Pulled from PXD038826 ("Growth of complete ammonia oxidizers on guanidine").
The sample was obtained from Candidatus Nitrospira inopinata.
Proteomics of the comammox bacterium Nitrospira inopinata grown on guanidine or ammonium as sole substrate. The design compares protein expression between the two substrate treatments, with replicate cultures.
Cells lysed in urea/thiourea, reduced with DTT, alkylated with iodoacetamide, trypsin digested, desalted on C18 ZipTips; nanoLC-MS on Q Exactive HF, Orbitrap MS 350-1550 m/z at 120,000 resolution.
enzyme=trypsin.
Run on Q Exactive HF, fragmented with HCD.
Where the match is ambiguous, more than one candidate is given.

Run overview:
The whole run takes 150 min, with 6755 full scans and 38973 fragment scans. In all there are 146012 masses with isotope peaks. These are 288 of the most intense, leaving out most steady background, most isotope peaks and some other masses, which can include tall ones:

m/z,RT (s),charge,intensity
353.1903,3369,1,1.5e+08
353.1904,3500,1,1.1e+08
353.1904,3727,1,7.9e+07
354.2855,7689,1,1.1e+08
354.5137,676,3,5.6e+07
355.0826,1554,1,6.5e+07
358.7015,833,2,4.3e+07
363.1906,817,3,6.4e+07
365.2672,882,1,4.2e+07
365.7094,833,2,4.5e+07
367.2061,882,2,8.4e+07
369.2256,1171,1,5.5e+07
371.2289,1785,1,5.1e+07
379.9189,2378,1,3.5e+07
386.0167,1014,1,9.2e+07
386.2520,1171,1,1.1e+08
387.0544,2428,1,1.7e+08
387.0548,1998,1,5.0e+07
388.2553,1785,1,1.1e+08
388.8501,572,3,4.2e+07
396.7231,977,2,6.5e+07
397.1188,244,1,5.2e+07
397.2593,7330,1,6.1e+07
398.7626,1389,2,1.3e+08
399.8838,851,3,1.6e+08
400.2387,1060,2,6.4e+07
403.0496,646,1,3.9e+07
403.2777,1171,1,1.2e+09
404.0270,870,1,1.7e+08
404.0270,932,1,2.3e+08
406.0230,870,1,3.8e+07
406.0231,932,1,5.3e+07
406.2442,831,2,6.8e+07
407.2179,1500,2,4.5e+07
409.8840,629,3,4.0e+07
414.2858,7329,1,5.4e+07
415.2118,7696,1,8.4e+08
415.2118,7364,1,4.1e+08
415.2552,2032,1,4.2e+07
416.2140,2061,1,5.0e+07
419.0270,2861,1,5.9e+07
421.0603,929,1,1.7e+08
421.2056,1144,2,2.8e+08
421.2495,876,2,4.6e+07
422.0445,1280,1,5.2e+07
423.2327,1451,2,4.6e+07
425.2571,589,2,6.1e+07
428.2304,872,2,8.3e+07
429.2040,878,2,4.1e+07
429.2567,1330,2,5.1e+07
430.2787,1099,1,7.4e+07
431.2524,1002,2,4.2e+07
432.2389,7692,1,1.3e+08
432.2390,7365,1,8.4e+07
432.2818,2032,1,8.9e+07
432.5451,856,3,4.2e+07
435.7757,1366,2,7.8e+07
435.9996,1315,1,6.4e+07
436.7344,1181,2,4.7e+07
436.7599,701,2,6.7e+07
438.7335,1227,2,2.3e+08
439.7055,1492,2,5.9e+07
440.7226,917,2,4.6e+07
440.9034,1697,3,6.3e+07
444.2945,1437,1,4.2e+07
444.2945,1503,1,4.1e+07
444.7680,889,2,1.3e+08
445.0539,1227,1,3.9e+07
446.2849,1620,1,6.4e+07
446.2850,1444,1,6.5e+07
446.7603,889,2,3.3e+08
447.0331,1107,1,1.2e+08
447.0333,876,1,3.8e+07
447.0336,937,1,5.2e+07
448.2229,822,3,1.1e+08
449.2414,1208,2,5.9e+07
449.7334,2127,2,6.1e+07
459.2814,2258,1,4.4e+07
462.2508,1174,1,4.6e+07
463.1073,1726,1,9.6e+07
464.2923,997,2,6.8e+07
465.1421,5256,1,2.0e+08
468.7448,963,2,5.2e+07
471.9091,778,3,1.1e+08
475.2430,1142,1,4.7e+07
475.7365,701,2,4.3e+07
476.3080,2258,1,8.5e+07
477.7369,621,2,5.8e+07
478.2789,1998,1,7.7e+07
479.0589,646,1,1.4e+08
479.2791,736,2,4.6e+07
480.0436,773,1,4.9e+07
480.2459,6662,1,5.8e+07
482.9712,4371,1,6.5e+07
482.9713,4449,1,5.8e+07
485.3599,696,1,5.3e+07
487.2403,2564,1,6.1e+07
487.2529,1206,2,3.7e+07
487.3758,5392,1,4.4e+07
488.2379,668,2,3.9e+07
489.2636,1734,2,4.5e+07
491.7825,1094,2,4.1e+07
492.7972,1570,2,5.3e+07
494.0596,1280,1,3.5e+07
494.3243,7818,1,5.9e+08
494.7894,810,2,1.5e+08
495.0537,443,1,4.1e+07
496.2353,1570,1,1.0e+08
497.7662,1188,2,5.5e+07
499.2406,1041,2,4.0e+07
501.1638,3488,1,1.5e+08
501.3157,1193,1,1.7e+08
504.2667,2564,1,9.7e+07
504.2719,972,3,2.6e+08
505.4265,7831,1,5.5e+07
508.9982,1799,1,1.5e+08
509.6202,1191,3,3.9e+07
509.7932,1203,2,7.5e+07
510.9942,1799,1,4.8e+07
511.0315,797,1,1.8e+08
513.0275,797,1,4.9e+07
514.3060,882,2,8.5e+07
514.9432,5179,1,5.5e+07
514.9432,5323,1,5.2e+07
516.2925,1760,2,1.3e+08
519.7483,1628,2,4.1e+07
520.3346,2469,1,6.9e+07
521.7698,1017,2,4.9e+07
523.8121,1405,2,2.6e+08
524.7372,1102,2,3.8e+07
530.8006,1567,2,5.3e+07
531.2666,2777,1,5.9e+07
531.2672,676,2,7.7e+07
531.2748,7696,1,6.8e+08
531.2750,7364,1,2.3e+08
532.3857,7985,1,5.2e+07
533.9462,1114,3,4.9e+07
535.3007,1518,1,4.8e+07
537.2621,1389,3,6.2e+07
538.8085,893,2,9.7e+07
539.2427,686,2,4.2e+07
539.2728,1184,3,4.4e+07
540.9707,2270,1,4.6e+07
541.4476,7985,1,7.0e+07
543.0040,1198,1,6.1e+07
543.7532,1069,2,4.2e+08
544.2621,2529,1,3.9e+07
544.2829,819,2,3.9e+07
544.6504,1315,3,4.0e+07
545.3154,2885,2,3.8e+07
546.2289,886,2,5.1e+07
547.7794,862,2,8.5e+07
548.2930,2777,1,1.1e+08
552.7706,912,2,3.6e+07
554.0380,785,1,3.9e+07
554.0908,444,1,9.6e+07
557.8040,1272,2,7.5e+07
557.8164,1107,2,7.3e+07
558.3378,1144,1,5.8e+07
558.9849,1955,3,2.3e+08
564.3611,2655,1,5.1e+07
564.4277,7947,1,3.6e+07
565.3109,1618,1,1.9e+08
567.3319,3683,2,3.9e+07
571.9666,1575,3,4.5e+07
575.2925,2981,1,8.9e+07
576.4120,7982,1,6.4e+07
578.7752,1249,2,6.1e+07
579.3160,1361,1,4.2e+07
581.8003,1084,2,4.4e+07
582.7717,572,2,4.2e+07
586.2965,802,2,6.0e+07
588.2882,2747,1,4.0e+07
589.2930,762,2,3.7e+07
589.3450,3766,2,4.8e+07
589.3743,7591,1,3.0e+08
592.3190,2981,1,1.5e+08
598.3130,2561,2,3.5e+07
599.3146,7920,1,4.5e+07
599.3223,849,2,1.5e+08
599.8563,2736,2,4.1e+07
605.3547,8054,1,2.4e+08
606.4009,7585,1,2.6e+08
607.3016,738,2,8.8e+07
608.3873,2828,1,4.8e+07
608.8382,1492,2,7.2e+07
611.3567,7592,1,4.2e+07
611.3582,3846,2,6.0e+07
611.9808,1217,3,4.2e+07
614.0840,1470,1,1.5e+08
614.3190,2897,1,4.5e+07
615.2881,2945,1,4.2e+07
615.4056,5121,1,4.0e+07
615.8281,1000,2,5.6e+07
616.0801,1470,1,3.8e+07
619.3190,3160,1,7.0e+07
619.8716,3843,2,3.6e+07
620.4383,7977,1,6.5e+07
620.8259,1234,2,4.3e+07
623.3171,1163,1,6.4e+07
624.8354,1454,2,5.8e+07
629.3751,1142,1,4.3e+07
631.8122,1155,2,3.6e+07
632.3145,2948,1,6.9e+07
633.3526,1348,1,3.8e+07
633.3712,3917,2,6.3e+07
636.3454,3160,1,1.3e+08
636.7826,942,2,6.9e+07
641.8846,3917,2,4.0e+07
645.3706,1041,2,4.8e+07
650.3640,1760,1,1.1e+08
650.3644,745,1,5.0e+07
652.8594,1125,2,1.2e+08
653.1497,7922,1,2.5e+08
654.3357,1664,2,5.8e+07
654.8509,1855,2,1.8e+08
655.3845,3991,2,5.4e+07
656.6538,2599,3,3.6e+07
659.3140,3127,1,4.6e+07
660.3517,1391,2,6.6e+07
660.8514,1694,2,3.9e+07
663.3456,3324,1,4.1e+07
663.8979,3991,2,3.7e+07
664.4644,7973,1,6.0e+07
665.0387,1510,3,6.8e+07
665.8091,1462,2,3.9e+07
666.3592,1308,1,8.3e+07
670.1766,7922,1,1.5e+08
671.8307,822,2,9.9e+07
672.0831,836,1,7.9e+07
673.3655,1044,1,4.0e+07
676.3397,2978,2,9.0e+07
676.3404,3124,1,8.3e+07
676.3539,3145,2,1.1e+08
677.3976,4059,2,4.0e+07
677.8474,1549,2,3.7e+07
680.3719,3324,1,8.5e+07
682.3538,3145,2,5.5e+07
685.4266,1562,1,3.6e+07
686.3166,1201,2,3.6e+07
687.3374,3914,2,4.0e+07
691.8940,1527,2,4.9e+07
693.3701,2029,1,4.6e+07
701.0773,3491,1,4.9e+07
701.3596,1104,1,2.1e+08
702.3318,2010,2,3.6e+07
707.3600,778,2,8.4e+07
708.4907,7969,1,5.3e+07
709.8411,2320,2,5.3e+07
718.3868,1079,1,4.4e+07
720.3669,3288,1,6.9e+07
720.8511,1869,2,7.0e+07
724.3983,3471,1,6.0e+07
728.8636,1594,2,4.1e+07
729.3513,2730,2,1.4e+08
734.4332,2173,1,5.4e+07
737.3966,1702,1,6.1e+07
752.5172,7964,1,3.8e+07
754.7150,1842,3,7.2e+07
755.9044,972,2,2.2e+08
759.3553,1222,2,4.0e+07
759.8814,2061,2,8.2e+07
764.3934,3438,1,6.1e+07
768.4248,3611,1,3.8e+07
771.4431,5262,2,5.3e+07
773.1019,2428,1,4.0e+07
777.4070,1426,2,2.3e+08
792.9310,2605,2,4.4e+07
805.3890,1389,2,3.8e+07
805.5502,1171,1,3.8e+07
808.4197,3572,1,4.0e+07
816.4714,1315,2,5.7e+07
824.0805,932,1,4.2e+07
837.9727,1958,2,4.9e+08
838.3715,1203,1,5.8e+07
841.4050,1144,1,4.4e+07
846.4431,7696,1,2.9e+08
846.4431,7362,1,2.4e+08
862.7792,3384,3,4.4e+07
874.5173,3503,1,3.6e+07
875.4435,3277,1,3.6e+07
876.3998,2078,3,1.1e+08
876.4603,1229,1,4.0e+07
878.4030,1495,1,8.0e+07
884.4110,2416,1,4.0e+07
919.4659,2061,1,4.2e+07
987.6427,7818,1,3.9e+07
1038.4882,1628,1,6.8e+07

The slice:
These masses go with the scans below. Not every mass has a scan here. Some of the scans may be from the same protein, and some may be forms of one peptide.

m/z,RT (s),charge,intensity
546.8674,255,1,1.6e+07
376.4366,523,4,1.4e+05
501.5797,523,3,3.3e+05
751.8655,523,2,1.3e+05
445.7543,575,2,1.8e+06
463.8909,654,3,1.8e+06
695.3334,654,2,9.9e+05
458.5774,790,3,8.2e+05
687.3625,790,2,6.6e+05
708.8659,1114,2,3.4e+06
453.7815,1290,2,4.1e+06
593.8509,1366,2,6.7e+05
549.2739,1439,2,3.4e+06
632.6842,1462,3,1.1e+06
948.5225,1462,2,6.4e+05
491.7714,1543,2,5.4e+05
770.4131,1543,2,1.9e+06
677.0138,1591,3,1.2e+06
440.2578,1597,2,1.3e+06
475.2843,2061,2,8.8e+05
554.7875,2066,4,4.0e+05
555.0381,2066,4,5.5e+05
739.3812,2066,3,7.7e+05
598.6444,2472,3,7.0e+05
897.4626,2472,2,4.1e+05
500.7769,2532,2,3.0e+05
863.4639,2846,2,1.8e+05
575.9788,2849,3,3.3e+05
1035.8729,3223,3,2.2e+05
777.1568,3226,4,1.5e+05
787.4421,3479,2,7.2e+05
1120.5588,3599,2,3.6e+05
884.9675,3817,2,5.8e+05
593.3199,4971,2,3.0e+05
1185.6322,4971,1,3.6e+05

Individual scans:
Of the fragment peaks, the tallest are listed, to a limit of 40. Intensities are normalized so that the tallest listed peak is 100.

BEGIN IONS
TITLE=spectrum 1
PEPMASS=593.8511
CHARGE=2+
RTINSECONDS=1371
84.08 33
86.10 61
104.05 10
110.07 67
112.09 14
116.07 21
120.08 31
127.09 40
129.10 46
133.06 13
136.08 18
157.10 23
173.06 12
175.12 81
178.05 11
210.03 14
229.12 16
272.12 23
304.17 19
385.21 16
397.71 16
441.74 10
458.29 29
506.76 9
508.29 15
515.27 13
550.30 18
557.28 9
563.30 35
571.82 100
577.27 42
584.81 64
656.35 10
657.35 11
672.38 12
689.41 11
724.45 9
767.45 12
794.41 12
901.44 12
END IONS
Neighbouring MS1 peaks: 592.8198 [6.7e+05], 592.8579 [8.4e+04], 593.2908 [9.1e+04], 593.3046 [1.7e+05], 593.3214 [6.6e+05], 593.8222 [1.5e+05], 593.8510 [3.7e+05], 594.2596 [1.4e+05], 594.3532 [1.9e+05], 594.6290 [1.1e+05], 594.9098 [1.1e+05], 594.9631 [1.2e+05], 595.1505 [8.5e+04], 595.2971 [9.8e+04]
Call: GVDLIVASTRR
Assignment confidence: 75%
Matched peaks: 86.10 [imm. L/I] | 112.09 [imm. R-17] | 129.10 [a(2)] | 157.10 [b(2)] | 175.12 [y(1)] | 272.12 [b(3)] | 385.21 [b(4)] | 458.29 [y(8)^2+] | 672.38 [y(6)-17] | 689.41 [y(6)]

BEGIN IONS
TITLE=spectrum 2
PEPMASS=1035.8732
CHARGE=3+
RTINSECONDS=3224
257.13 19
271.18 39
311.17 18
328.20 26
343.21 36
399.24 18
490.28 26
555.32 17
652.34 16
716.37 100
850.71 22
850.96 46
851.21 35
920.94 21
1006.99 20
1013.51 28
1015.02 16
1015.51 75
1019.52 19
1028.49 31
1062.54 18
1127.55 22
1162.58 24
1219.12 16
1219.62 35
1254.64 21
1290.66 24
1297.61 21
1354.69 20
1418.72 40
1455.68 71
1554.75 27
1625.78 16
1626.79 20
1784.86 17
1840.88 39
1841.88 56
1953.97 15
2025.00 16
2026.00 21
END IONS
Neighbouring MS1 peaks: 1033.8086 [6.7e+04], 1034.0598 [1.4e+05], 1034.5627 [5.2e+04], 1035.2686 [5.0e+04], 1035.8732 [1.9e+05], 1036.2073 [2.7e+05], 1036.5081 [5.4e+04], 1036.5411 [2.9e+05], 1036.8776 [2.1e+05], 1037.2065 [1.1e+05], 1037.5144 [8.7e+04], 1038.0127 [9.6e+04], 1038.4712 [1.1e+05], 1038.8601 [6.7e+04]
Call: VK[+43.0058]GAQAALAEVALGGTAVGTGLNC[+57.0215]HPEFPAR
Assignment confidence: 90%
Matched peaks: 257.13 [internal-GAQ] | 271.18 [b(2)] | 311.17 [b(3)-17] | 328.20 [b(3)] | 343.21 [y(3)] | 399.24 [b(4)] | 490.28 [y(4)] | 652.34 [b(7)-17] | 716.37 [y(6)] | 920.94 [y(18)^2+] | 1062.54 [y(21)^2+] | 1162.58 [y(23)^2+] | 1219.12 [y(24)^2+] | 1219.62 [y(24)^2+ isotope] | 1254.64 [y(25)^2+] | 1297.61 [y(11)] | 1455.68 [y(13)] | 1554.75 [y(14)] | 1625.78 [y(15)] | 1626.79 [y(15) isotope] | 1840.88 [y(18)] | 1841.88 [y(18) isotope] | 1953.97 [y(19)] | 2025.00 [y(20)] | 2026.00 [y(20) isotope]

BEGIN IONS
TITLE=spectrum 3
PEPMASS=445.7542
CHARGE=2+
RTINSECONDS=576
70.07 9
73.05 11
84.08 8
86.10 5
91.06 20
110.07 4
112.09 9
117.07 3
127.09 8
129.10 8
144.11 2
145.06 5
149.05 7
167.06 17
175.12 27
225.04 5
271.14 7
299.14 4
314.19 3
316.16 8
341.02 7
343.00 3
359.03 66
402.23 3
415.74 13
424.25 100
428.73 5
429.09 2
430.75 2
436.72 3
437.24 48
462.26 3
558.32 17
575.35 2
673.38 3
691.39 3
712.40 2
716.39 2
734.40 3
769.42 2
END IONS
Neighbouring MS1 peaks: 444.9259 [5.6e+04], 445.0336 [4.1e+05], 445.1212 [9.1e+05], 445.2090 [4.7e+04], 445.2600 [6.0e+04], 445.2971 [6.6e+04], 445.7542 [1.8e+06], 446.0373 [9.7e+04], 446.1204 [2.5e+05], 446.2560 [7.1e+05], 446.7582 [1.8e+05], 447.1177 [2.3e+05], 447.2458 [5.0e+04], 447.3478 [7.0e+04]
Call: SGK[+43.0058]IMRR
Assignment confidence: 75%
Also possible: [+43.0058]-SGKIMRR (confidence 15%)
Positional isomers that this scan does not fully resolve.
Matched peaks for the leading candidate: 86.10 [imm. L/I] | 112.09 [imm. R-17] | 117.07 [a(2)] | 145.06 [b(2)] | 175.12 [y(1)] | 299.14 [b(3)-17] | 314.19 [y(2)-17] | 316.16 [b(3)] | 402.23 [y(6)^2+] | 437.24 [prec-17^2+] | 462.26 [y(3)] | 558.32 [y(4)-17] | 575.35 [y(4)] | 716.39 [b(6)]

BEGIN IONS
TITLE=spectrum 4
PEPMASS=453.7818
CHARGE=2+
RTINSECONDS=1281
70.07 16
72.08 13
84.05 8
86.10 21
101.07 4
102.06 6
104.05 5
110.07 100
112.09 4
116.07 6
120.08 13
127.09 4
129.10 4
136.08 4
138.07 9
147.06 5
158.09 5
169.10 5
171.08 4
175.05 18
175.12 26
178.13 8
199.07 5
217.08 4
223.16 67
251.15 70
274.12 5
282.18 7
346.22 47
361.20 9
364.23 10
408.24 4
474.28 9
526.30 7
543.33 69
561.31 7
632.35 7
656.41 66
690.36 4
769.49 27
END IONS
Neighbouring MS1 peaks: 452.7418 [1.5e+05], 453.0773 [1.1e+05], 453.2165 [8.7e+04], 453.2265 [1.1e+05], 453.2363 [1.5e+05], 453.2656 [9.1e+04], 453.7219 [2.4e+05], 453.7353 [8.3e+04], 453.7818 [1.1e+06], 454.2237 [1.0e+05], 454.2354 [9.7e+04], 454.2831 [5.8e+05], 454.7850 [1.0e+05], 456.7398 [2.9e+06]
Call: HLLPALSR
Assignment confidence: 98%
Matched peaks: 70.07 [imm. P] | 86.10 [imm. L/I] | 110.07 [imm. H] | 112.09 [imm. R-17] | 158.09 [y(1)-17] | 169.10 [internal-PA] | 175.12 [y(1)] | 223.16 [a(2)] | 251.15 [b(2)] | 282.18 [internal-LPA] | 346.22 [b(3)-18] | 364.23 [b(3)] | 526.30 [y(5)-17] | 543.33 [y(5)] | 656.41 [y(6)] | 769.49 [y(7)]

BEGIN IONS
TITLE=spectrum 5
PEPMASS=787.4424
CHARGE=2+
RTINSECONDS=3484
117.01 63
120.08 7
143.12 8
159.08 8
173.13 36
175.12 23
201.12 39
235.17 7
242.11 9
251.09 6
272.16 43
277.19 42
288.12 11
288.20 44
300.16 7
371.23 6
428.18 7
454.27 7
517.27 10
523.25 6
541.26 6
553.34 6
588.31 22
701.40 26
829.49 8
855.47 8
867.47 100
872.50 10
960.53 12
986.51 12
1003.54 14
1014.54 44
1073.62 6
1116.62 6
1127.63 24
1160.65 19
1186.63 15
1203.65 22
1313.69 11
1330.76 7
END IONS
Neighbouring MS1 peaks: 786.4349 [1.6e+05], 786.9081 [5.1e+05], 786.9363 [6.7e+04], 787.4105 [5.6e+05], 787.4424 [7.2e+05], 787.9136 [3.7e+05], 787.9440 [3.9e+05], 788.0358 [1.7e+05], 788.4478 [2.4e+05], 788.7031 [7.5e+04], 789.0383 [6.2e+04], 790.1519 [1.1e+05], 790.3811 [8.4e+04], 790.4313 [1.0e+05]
Call: TVAVSLMK[+43.0058]IANDIR
Assignment confidence: 90%
Matched peaks: 173.13 [a(2)] | 175.12 [y(1)] | 201.12 [b(2)] | 272.16 [b(3)] | 288.20 [y(2)] | 371.23 [b(4)] | 517.27 [y(4)] | 553.34 [b(6)-18] | 588.31 [y(5)] | 701.40 [y(6)] | 855.47 [b(8)-18] | 872.50 [y(7)] | 986.51 [y(8)-17] | 1003.54 [y(8)] | 1116.62 [y(9)] | 1186.63 [y(10)-17] | 1203.65 [y(10)]

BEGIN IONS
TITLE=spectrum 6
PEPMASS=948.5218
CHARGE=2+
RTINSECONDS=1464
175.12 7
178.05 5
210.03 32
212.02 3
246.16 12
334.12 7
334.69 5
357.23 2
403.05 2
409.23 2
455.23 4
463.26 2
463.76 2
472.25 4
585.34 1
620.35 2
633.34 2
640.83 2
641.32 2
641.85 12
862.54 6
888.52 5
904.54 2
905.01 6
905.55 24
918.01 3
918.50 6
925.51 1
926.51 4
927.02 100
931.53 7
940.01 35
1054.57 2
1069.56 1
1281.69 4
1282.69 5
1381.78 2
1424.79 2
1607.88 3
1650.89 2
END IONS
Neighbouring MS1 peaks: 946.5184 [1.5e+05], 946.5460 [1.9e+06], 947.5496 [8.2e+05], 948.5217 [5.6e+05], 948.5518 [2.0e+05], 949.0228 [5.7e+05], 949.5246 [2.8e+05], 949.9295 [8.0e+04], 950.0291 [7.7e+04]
Call: TVREVAK[+43.0058]EQQVLPEAR
Assignment confidence: 35%
Matched peaks: 175.12 [y(1)] | 246.16 [y(2)] | 357.23 [b(3)] | 455.23 [y(4)-17] | 472.25 [y(4)] | 585.34 [b(5)] | 940.01 [prec-17^2+] | 1069.56 [y(9)] | 1424.79 [b(12)] | 1650.89 [b(14)]

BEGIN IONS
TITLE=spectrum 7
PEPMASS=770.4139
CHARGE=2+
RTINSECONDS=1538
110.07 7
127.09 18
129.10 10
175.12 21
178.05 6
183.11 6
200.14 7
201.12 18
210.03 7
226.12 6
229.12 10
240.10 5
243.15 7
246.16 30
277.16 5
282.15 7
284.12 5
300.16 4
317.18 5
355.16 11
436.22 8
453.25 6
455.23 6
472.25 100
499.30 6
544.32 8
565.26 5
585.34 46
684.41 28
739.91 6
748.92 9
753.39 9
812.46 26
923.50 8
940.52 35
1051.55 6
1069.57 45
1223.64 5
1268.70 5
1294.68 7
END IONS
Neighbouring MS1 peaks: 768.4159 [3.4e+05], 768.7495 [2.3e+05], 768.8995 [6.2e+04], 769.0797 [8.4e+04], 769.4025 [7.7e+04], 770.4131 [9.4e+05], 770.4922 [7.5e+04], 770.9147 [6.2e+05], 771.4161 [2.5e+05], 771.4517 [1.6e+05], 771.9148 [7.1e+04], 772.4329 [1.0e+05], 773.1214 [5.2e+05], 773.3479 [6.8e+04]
Call: EVAK[+43.0058]EQQVLPEAR
Assignment confidence: 90%
Matched peaks: 175.12 [y(1)] | 201.12 [a(2)] | 229.12 [b(2)] | 243.15 [internal-AK[+43.0058]] | 246.16 [y(2)] | 282.15 [b(3)-18] | 300.16 [b(3)] | 453.25 [b(4)-18] | 455.23 [y(4)-17] | 472.25 [y(4)] | 585.34 [y(5)] | 684.41 [y(6)] | 812.46 [y(7)] | 923.50 [y(8)-17] | 940.52 [y(8)] | 1051.55 [b(9)-17] | 1069.57 [y(9)] | 1223.64 [y(10)-17]

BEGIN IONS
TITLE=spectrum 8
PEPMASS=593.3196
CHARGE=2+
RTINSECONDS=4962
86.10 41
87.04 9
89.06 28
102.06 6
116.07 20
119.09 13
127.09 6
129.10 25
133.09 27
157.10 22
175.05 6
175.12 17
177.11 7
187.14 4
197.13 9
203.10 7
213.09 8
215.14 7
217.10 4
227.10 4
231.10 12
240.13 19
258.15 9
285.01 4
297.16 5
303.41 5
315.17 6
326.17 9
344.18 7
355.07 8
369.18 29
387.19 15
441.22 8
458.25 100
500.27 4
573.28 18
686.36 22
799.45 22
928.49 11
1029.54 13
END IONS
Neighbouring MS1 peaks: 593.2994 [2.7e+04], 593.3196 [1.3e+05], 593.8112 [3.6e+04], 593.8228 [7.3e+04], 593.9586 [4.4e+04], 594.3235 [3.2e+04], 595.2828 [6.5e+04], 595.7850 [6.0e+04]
Call: [+43.0058]-LTELLDPWR
Assignment confidence: 90%
Matched peaks: 86.10 [imm. L/I] | 102.06 [imm. E] | 129.10 [a(1)] | 157.10 [b(1)] | 175.12 [y(1)] | 203.10 [internal-TE-28] | 213.09 [internal-DP] | 231.10 [internal-TE] | 240.13 [b(2)-18] | 258.15 [b(2)] | 326.17 [internal-LDP] | 344.18 [internal-TEL] | 369.18 [b(3)-18] | 387.19 [b(3)] | 441.22 [y(3)-17] | 458.25 [y(3)] | 500.27 [b(4)] | 573.28 [y(4)] | 686.36 [y(5)] | 799.45 [y(6)] | 928.49 [y(7)] | 1029.54 [y(8)]

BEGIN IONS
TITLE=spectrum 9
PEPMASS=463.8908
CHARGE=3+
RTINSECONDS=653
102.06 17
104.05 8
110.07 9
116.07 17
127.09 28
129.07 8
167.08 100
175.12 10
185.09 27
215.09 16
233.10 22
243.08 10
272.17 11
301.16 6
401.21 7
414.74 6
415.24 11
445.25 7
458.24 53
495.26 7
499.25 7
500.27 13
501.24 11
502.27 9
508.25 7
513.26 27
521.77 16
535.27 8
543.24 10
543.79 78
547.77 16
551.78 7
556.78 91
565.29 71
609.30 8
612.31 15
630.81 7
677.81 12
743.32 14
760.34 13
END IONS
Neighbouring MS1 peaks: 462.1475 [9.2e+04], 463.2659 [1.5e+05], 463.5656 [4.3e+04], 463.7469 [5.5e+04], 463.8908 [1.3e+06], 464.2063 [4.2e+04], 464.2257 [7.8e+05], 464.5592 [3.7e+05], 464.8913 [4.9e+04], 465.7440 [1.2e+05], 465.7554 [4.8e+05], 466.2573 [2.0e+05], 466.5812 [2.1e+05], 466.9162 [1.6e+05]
Call: EMSGRAEK[+43.0058]GERP
Assignment confidence: 90%
Matched peaks: 102.06 [a(1)] | 104.05 [imm. M] | 116.07 [y(1)] | 233.10 [a(2)] | 243.08 [b(2)-18] | 272.17 [y(2)] | 301.16 [internal-SGR] | 401.21 [y(3)] | 458.24 [y(4)] | 513.26 [y(9)-17^2+] | 521.77 [y(9)^2+] | 543.24 [b(5)-18] | 556.78 [y(10)-17^2+] | 565.29 [y(10)^2+] | 612.31 [y(5)-17] | 630.81 [y(11)^2+] | 743.32 [b(7)-18]

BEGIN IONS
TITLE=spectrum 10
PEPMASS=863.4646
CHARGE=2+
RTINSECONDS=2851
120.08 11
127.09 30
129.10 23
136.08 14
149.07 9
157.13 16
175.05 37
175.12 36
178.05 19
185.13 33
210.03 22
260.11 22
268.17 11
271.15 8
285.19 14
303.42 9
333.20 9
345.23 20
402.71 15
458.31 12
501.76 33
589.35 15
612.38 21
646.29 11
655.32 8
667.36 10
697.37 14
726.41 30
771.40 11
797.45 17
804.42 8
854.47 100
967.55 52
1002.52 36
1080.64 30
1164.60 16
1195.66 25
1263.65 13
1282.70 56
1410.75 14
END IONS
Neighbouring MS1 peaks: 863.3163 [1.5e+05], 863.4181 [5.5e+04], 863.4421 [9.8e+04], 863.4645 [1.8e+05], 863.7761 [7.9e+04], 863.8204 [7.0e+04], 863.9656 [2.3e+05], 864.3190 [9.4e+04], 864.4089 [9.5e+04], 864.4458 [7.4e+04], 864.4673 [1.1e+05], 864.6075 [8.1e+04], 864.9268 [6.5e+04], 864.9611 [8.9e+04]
Call: IAMQSDLLGAHMLGIR
Assignment confidence: 99%
Matched peaks: 157.13 [a(2)] | 175.12 [y(1)] | 185.13 [b(2)] | 260.11 [internal-MQ] | 345.23 [y(3)] | 458.31 [y(4)] | 589.35 [y(5)] | 646.29 [b(6)] | 697.37 [y(13)-17^2+] | 726.41 [y(6)] | 771.40 [y(14)^2+] | 797.45 [y(7)] | 854.47 [y(8)] | 967.55 [y(9)] | 1080.64 [y(10)] | 1195.66 [y(11)] | 1282.70 [y(12)] | 1410.75 [y(13)]

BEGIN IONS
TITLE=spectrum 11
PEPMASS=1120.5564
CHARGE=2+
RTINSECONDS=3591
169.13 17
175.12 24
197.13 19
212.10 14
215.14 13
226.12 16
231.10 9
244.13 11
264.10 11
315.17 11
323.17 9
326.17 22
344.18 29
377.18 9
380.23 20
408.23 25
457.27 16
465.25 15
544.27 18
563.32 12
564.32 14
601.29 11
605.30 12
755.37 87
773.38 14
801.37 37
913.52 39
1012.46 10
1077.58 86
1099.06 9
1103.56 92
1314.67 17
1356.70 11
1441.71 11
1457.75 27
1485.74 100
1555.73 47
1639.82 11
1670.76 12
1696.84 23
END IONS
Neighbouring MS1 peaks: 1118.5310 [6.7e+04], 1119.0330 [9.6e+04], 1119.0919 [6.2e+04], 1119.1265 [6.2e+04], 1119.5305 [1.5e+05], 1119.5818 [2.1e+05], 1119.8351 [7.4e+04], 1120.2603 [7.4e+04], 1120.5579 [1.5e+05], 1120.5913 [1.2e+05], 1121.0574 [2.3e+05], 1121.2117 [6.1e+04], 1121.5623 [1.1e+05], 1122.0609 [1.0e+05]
Call: LTELLDPWRMTEPGGPVGSAGG
Assignment confidence: 90%
Matched peaks: 197.13 [b(2)-18] | 212.10 [internal-PGG] | 215.14 [b(2)] | 226.12 [internal-VGS-18] | 231.10 [internal-TE] | 244.13 [internal-VGS] | 315.17 [internal-VGSA] | 326.17 [b(3)-18] | 344.18 [b(3)] | 408.23 [internal-PGGPV] | 457.27 [b(4)] | 465.25 [internal-PGGPVG] | 544.27 [y(7)] | 601.29 [y(8)] | 755.37 [y(10)] | 801.37 [internal-PWRMTE] | 1356.70 [b(11)] | 1457.75 [a(12)] | 1485.74 [b(12)] | 1555.73 [y(16)] | 1639.82 [b(14)] | 1670.76 [y(17)] | 1696.84 [b(15)]

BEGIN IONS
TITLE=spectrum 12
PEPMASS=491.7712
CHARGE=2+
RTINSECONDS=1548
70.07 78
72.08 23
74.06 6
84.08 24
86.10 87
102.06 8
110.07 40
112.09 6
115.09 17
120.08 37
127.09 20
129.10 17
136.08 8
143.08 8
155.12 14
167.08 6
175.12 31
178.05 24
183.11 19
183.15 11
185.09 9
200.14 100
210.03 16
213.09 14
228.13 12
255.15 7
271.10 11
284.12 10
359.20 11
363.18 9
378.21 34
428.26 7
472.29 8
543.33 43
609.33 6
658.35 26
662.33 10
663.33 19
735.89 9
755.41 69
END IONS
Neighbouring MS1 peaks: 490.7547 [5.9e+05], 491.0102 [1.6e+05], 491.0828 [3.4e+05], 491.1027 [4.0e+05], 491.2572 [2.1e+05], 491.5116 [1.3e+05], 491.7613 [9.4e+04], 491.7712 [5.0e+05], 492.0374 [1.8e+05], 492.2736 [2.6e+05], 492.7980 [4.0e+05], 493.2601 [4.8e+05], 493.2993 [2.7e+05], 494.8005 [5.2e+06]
Call: NLPDALSPR
Assignment confidence: 99%
Matched peaks: 70.07 [imm. P] | 86.10 [imm. L/I] | 112.09 [imm. R-17] | 167.08 [internal-SP-18] | 175.12 [y(1)] | 185.09 [internal-SP] | 200.14 [a(2)] | 213.09 [internal-PD] | 228.13 [b(2)] | 255.15 [y(2)-17] | 284.12 [internal-PDA] | 359.20 [y(3)] | 378.21 [y(7)^2+] | 472.29 [y(4)] | 543.33 [y(5)] | 658.35 [y(6)] | 755.41 [y(7)]

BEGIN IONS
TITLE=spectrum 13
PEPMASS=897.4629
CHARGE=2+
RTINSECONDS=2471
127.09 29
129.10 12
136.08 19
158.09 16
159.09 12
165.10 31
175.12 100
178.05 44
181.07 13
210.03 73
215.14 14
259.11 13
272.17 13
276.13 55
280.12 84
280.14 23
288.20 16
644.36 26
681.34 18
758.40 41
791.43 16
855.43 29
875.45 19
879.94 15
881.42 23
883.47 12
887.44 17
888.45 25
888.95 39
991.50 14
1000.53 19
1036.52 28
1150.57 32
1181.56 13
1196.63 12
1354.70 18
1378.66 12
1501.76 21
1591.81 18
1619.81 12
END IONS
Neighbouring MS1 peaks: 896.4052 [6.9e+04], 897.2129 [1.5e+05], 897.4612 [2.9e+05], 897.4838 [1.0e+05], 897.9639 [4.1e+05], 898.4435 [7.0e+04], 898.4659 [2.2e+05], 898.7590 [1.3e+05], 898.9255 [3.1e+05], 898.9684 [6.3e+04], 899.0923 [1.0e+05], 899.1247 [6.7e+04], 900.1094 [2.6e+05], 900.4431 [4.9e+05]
Call: FQFGTGRLENPMQIR
Assignment confidence: 99%
Matched peaks: 158.09 [y(1)-17] | 175.12 [y(1)] | 259.11 [b(2)-17] | 276.13 [b(2)] | 288.20 [y(2)] | 644.36 [y(5)] | 758.40 [y(6)] | 887.44 [y(7)] | 888.45 [prec-18^2+] | 888.95 [prec-17^2+] | 1000.53 [y(8)] | 1036.52 [b(9)] | 1150.57 [b(10)] | 1196.63 [y(10)-17] | 1354.70 [y(12)-17] | 1378.66 [b(12)] | 1501.76 [y(13)-17] | 1591.81 [a(14)] | 1619.81 [b(14)]

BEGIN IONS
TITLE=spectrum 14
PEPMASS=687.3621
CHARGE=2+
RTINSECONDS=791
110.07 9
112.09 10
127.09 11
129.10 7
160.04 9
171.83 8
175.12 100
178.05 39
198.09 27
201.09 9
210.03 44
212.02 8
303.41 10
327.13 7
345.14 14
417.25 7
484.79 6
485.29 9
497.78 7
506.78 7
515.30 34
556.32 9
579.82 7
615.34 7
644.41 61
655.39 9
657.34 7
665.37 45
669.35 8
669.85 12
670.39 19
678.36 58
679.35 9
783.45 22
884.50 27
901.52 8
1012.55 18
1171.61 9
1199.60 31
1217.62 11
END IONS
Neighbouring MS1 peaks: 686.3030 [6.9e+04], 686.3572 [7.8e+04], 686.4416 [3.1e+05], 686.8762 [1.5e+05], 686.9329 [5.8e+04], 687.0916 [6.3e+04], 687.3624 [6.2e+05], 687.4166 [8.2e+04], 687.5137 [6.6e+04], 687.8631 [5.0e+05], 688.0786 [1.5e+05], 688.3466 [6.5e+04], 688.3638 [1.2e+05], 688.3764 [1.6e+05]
Call: GSAEQTGAVRIER
Assignment confidence: 99%
Matched peaks: 112.09 [imm. R-17] | 175.12 [y(1)] | 198.09 [b(3)-18] | 201.09 [internal-AE] | 327.13 [b(4)-18] | 345.14 [b(4)] | 417.25 [y(3)] | 506.78 [y(9)-17^2+] | 515.30 [y(9)^2+] | 556.32 [y(4)-17] | 579.82 [y(10)^2+] | 615.34 [y(11)^2+] | 655.39 [y(5)-17] | 678.36 [prec-18^2+] | 783.45 [y(7)-17] | 884.50 [y(8)-17] | 901.52 [y(8)] | 1012.55 [y(9)-17] | 1171.61 [a(12)] | 1199.60 [b(12)]

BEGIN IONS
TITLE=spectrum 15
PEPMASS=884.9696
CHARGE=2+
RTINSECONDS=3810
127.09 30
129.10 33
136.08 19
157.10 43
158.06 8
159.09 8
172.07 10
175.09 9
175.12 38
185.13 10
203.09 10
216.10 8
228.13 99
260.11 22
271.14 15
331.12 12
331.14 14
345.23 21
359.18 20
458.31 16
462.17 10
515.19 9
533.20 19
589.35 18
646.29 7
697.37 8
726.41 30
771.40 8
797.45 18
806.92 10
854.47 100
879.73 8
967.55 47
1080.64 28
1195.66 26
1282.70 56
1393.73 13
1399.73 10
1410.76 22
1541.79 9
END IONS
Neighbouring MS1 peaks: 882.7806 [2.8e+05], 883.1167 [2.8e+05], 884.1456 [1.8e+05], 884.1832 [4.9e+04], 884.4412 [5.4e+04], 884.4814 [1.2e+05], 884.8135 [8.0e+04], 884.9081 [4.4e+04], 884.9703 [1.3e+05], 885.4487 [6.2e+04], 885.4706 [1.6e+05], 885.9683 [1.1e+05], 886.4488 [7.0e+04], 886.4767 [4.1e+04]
Relative to scan 10, the neutral mass is about 43.01 Da heavier. Shared peaks include that scan's y(7), y(8), y(9), y(10), y(11), y(12), y(13) and y(14)^2+. Shifted by that mass: that scan's b(2) to 228.13.
Call: [+43.0058]-IAMQSDLLGAHMLGIR
Assignment confidence: 85%
Matched peaks: 129.10 [a(1)] | 157.10 [b(1)] | 175.09 [internal-AM-28] | 175.12 [y(1)] | 203.09 [internal-AM] | 216.10 [internal-QS] | 228.13 [b(2)] | 260.11 [internal-MQ] | 331.12 [internal-QSD] | 331.14 [internal-AMQ] | 345.23 [y(3)] | 359.18 [b(3)] | 458.31 [y(4)] | 462.17 [internal-MQSD] | 589.35 [y(5)] | 697.37 [y(13)-17^2+] | 726.41 [y(6)] | 771.40 [y(14)^2+] | 797.45 [y(7)] | 806.92 [y(15)^2+] | 854.47 [y(8)] | 967.55 [y(9)] | 1080.64 [y(10)] | 1195.66 [y(11)] | 1282.70 [y(12)] | 1393.73 [y(13)-17] | 1410.76 [y(13)] | 1541.79 [y(14)]

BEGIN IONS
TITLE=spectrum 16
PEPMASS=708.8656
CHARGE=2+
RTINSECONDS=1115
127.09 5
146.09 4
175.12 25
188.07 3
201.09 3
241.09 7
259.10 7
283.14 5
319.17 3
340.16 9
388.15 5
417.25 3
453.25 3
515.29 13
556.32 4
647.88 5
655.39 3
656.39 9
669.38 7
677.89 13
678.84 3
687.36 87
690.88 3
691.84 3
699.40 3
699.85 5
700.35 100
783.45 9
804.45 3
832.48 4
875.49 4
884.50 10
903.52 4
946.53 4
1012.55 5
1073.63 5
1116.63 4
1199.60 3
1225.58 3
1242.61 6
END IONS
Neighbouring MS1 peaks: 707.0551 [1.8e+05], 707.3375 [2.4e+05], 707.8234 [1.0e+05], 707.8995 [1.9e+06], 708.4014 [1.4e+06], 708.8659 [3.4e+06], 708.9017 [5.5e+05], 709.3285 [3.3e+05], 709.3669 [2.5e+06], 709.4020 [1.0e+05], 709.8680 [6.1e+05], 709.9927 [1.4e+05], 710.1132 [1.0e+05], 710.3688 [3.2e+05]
Call: [+43.0058]-GSAEQTGAVRIER
Assignment confidence: 40%
Matched peaks: 175.12 [y(1)] | 188.07 [b(2)] | 201.09 [internal-AE] | 241.09 [b(3)-18] | 259.10 [b(3)] | 388.15 [b(4)] | 417.25 [y(3)] | 515.29 [y(9)^2+] | 556.32 [y(4)-17] | 655.39 [y(5)-17] | 699.85 [prec-18^2+] | 700.35 [prec-17^2+] | 783.45 [y(7)-17] | 884.50 [y(8)-17] | 1012.55 [y(9)-17] | 1225.58 [b(12)-17] | 1242.61 [b(12)]

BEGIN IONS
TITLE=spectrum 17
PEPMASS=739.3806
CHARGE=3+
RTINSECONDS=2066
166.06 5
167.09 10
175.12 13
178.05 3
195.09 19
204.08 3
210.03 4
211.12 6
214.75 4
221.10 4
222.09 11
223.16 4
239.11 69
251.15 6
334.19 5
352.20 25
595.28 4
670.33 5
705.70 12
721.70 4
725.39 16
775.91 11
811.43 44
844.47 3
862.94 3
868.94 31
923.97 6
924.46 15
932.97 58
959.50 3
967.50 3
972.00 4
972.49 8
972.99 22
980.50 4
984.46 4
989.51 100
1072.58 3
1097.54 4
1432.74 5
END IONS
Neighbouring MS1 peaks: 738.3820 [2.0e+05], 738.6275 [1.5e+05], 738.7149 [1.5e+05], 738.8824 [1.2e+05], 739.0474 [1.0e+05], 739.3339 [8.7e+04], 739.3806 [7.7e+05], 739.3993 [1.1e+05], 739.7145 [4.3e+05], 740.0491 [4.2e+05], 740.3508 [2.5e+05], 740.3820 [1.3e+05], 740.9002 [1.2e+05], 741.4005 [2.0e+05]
Call: THLQDATPVRLGQEFGGYAR
Assignment confidence: 99%
Matched peaks: 175.12 [y(1)] | 211.12 [a(2)] | 221.10 [b(2)-18] | 223.16 [internal-HL-28] | 239.11 [b(2)] | 251.15 [internal-HL] | 334.19 [b(3)-18] | 352.20 [b(3)] | 595.28 [b(5)] | 670.33 [y(6)] | 705.70 [y(19)^3+] | 725.39 [y(13)^2+] | 775.91 [y(14)^2+] | 811.43 [y(15)^2+] | 868.94 [y(16)^2+] | 923.97 [y(17)-18^2+] | 924.46 [y(17)-17^2+] | 932.97 [y(17)^2+] | 984.46 [y(9)] | 989.51 [y(18)^2+] | 1097.54 [y(10)] | 1432.74 [y(13)-17]

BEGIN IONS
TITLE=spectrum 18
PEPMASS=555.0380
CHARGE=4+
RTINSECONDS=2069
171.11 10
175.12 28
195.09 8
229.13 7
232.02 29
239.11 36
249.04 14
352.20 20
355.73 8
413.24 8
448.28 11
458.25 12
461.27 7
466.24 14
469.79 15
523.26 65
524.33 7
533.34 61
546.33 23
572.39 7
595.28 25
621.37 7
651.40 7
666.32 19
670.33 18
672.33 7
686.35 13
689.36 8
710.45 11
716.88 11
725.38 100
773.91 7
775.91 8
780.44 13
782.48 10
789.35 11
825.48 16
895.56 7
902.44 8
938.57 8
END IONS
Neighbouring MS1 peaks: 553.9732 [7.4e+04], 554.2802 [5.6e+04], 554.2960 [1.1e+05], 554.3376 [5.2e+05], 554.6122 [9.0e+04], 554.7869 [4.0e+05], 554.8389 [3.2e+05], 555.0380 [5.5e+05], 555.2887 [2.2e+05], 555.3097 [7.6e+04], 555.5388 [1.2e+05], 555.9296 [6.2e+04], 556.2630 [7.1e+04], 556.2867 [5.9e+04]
Call: THLQDATPVRLGQEFGGYAR at M+1
Assignment confidence: 90%
Matched peaks: 171.11 [internal-LG] | 175.12 [y(1)] | 229.13 [y(2)-17] | 239.11 [b(2)] | 352.20 [b(3)] | 466.24 [y(4)] | 523.26 [y(5)] | 595.28 [b(5)] | 651.40 [internal-PVRLGQ] | 666.32 [b(6)] | 670.33 [y(6)] | 716.88 [y(13)-17^2+] | 725.38 [y(13)^2+] | 773.91 [b(14)^2+] | 775.91 [y(14)^2+]

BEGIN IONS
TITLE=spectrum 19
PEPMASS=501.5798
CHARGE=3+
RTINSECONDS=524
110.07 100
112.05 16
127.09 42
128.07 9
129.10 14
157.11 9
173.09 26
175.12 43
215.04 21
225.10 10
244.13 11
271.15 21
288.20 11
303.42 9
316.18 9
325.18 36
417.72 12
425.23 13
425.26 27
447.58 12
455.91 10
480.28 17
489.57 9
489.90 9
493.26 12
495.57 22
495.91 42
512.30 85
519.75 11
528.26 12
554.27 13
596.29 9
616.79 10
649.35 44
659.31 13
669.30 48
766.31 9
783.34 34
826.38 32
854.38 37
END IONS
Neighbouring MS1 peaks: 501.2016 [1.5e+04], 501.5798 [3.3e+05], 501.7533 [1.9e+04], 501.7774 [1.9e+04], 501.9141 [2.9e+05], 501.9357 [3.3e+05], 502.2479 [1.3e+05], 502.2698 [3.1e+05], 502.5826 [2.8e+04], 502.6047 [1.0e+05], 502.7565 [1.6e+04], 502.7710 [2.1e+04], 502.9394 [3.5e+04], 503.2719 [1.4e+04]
Call: RNPGEDNAHSHLR
Assignment confidence: 99%
Matched peaks: 110.07 [imm. H] | 157.11 [y(1)-18] | 175.12 [y(1)] | 225.10 [internal-HS] | 271.15 [b(2)] | 288.20 [y(2)] | 316.18 [y(5)-18^2+] | 325.18 [y(5)^2+] | 417.72 [y(7)^2+] | 425.23 [b(4)] | 425.26 [y(3)] | 495.57 [prec-18^3+] | 495.91 [prec-17^3+] | 512.30 [y(4)] | 554.27 [b(5)] | 616.79 [y(11)^2+] | 649.35 [y(5)] | 669.30 [b(6)] | 766.31 [b(7)-17] | 783.34 [b(7)] | 826.38 [a(8)] | 854.38 [b(8)]

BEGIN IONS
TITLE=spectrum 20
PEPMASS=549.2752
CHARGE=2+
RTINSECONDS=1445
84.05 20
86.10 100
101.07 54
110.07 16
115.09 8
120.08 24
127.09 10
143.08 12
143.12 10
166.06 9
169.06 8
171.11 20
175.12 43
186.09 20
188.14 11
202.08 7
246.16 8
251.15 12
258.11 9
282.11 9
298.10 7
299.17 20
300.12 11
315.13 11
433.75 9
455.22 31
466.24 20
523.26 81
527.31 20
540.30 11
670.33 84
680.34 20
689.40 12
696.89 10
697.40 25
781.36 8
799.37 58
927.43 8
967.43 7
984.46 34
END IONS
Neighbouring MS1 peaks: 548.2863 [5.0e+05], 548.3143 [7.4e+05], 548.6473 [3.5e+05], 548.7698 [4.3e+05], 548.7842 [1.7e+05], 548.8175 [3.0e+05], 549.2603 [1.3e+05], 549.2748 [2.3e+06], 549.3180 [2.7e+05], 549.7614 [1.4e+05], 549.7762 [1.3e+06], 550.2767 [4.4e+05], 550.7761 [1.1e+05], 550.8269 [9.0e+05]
Against scan 17, this peptide measures about 1118.58 Da lighter. Recurring here: scan 17's y(1), y(6) and y(9).
Call: LGQEFGGYAR
Assignment confidence: 99%
Matched peaks: 84.05 [imm. E-18] | 86.10 [imm. L/I] | 101.07 [imm. Q] | 120.08 [imm. F] | 143.12 [a(2)] | 171.11 [b(2)] | 175.12 [y(1)] | 186.09 [internal-GQ] | 246.16 [y(2)] | 258.11 [internal-QE] | 299.17 [b(3)] | 315.13 [internal-GQE] | 455.22 [y(8)-18^2+] | 466.24 [y(4)] | 523.26 [y(5)] | 670.33 [y(6)] | 781.36 [y(7)-18] | 799.37 [y(7)] | 927.43 [y(8)] | 967.43 [y(9)-17] | 984.46 [y(9)]

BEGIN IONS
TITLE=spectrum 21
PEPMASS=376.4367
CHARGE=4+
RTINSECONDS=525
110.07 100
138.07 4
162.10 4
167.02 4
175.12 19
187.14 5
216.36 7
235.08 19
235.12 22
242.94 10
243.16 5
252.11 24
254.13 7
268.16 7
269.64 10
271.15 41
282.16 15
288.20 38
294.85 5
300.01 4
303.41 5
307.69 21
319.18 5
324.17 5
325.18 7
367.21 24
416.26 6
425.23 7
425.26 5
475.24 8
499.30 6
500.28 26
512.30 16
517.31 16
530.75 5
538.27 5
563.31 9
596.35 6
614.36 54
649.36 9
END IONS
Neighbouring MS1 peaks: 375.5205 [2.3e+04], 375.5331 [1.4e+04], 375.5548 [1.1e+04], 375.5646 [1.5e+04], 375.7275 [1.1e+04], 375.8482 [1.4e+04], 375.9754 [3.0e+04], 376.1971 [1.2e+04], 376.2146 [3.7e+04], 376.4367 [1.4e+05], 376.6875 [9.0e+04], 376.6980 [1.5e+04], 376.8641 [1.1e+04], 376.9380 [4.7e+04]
The same neutral mass as scan 19, at another charge and at about the same time. The peaks in common include that scan's b(2), b(4), y(1), y(2), y(3), y(4), y(5) and y(5)^2+.
Call: RNPGEDNAHSHLR
Assignment confidence: 99%
Matched peaks: 110.07 [imm. H] | 175.12 [y(1)] | 243.16 [a(2)] | 254.13 [b(2)-17] | 271.15 [b(2)] | 288.20 [y(2)] | 325.18 [y(5)^2+] | 425.23 [b(4)] | 425.26 [y(3)] | 475.24 [y(8)^2+] | 512.30 [y(4)] | 530.75 [y(9)-18^2+] | 649.36 [y(5)]

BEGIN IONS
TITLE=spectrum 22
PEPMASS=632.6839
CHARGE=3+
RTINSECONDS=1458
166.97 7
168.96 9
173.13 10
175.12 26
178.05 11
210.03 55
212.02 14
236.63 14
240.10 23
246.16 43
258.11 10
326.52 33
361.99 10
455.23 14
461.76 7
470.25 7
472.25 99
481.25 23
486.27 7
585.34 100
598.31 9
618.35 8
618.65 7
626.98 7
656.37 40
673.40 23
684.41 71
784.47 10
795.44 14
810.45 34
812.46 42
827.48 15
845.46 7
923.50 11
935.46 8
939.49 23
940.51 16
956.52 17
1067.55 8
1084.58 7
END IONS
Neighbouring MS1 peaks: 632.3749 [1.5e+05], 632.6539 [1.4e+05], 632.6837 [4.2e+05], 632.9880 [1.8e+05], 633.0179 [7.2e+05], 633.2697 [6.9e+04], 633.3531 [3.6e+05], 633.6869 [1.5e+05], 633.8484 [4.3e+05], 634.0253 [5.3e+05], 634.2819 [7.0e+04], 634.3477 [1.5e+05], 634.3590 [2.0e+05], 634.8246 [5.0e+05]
Compared with scan 7, the neutral mass is about 356.22 Da heavier. Shared peaks include scan 7's y(1), y(2), y(4), y(6) and y(7). Moved by the same mass: that scan's b(2) to 585.34 (b(5) here), b(3) to 656.37 (b(6) here).
Call: TVREVAK[+43.0058]EQQVLPEAR
Assignment confidence: 90%
Matched peaks: 173.13 [a(2)] | 175.12 [y(1)] | 236.63 [y(4)^2+] | 240.10 [internal-EQ-18] | 246.16 [y(2)] | 258.11 [internal-EQ] | 455.23 [y(4)-17] | 461.76 [y(8)-18^2+] | 470.25 [b(8)-17^2+] | 472.25 [y(4)] | 486.27 [b(4)] | 585.34 [b(5)] | 598.31 [b(10)-17^2+] | 656.37 [b(6)] | 684.41 [y(6)] | 795.44 [y(7)-17] | 810.45 [b(7)-17] | 812.46 [y(7)] | 827.48 [b(7)] | 923.50 [y(8)-17] | 939.49 [b(8)-17] | 956.52 [b(8)] | 1067.55 [b(9)-17] | 1084.58 [b(9)]

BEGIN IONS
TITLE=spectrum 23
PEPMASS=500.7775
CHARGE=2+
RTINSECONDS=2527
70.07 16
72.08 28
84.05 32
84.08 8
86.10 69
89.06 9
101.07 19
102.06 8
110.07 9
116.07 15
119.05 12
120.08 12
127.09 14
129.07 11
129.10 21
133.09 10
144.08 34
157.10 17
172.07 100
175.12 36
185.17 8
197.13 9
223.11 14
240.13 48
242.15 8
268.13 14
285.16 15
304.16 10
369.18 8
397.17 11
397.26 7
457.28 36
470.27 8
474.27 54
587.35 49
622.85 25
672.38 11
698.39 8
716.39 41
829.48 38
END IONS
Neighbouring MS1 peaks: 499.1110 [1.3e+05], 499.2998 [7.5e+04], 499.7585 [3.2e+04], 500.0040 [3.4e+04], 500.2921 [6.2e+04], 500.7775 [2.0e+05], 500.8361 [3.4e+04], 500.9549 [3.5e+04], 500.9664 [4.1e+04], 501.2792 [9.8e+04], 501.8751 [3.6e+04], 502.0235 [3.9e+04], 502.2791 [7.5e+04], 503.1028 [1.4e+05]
Call: [+43.0058]-QIELGIER
Assignment confidence: 80%
Matched peaks: 84.05 [imm. E-18] | 86.10 [imm. L/I] | 101.07 [imm. Q] | 102.06 [imm. E] | 144.08 [a(1)] | 172.07 [b(1)] | 175.12 [y(1)] | 268.13 [b(2)-17] | 285.16 [b(2)] | 304.16 [y(2)] | 397.17 [b(3)-17] | 474.27 [y(4)] | 587.35 [y(5)] | 698.39 [y(6)-18] | 716.39 [y(6)] | 829.48 [y(7)]

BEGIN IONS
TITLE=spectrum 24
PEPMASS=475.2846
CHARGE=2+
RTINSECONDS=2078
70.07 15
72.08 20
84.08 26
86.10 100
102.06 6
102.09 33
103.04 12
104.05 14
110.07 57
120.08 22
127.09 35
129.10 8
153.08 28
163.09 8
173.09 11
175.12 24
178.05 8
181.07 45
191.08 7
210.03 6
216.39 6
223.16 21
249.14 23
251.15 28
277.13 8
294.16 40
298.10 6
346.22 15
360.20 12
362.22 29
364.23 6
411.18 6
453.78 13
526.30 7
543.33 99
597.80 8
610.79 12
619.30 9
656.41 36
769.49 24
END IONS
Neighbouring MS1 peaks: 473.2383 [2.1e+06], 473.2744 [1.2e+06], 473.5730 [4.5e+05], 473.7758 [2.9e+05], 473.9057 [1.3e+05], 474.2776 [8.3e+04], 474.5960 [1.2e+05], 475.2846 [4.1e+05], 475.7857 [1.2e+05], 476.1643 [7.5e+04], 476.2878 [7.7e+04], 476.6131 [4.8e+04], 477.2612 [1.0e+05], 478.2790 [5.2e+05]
Compared with scan 4, this peptide measures about 43.01 Da heavier. The peaks in common include that scan's y(1), y(5), y(6) and y(7). Shifted by that mass: scan 4's b(2) to 294.16.
Call: [+43.0058]-HLLPALSR
Assignment confidence: 85%
Matched peaks: 70.07 [imm. P] | 86.10 [imm. L/I] | 110.07 [imm. H] | 153.08 [a(1)] | 175.12 [y(1)] | 181.07 [b(1)] | 294.16 [b(2)] | 526.30 [y(5)-17] | 543.33 [y(5)] | 656.41 [y(6)] | 769.49 [y(7)]

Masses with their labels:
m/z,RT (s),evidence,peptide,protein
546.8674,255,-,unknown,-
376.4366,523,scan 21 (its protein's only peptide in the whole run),RNPGEDNAHSHLR,YjbQ family protein (A0A0S4KTG2) (rests on one peptide)
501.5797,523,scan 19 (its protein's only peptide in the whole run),RNPGEDNAHSHLR,YjbQ family protein (A0A0S4KTG2) (rests on one peptide)
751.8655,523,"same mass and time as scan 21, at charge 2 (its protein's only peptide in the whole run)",RNPGEDNAHSHLR,YjbQ family protein (A0A0S4KTG2) (rests on one peptide)
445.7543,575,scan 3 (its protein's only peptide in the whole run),SGK[+43.0058]IMRR (site uncertain),acsA (rests on one peptide)
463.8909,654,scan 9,EMSGRAEK[+43.0058]GERP,rpmC
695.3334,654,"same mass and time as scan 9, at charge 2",EMSGRAEK[+43.0058]GERP,rpmC
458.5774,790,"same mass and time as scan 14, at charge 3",GSAEQTGAVRIER,fumC
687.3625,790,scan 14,GSAEQTGAVRIER,fumC
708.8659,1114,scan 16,[+43.0058]-GSAEQTGAVRIER (only a guess),"fumC, if the peptide is right"
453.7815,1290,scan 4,HLLPALSR,fumC
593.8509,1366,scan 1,GVDLIVASTRR (uncertain),"ilvE, if the peptide is right"
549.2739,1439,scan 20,LGQEFGGYAR,fumC
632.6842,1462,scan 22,TVREVAK[+43.0058]EQQVLPEAR,fumC
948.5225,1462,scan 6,TVREVAK[+43.0058]EQQVLPEAR (only a guess),"fumC, if the peptide is right"
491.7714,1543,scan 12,NLPDALSPR,ilvE
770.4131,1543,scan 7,EVAK[+43.0058]EQQVLPEAR,fumC
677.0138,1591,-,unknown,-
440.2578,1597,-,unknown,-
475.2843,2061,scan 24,[+43.0058]-HLLPALSR,fumC
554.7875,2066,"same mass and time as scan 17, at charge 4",THLQDATPVRLGQEFGGYAR,fumC
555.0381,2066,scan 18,THLQDATPVRLGQEFGGYAR at M+1,fumC
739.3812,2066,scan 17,THLQDATPVRLGQEFGGYAR,fumC
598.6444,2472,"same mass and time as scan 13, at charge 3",FQFGTGRLENPMQIR,rpmC
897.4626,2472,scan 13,FQFGTGRLENPMQIR,rpmC
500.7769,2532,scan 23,[+43.0058]-QIELGIER (uncertain),"fumC, if the peptide is right"
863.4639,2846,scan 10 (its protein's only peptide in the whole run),IAMQSDLLGAHMLGIR,metF (rests on one peptide)
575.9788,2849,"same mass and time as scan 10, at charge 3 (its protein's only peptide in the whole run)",IAMQSDLLGAHMLGIR,metF (rests on one peptide)
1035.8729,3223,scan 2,VK[+43.0058]GAQAALAEVALGGTAVGTGLNC[+57.0215]HPEFPAR,fumC
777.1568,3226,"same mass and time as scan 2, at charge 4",VK[+43.0058]GAQAALAEVALGGTAVGTGLNC[+57.0215]HPEFPAR,fumC
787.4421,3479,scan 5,TVAVSLMK[+43.0058]IANDIR,fumC
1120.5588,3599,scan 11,LTELLDPWRMTEPGGPVGSAGG,fumC
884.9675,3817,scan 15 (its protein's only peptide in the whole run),[+43.0058]-IAMQSDLLGAHMLGIR,metF (rests on one peptide)
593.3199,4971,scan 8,[+43.0058]-LTELLDPWR,fumC
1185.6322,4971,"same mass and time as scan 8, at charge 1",[+43.0058]-LTELLDPWR,fumC

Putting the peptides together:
- Scans 2, 4, 5, 7, 8, 11, 14, 17, 18, 20, 22 and 24: 10 peptides of Fumarate hydratase class II (fumC, A0A0S4KRS4, Candidatus Nitrospira). These scans cover residues 5-17, 167-174, 195-214, 223-253, 291-304 and 442-479 of its 479 residues. Scans 6, 16 and 23 may belong here too.
- Scans 9 and 13: 2 peptides of Large ribosomal subunit protein uL29 (rpmC, A0A0S4KU55, Candidatus Nitrospira). These scans cover residues 32-46 and 61-72 of its 72 residues.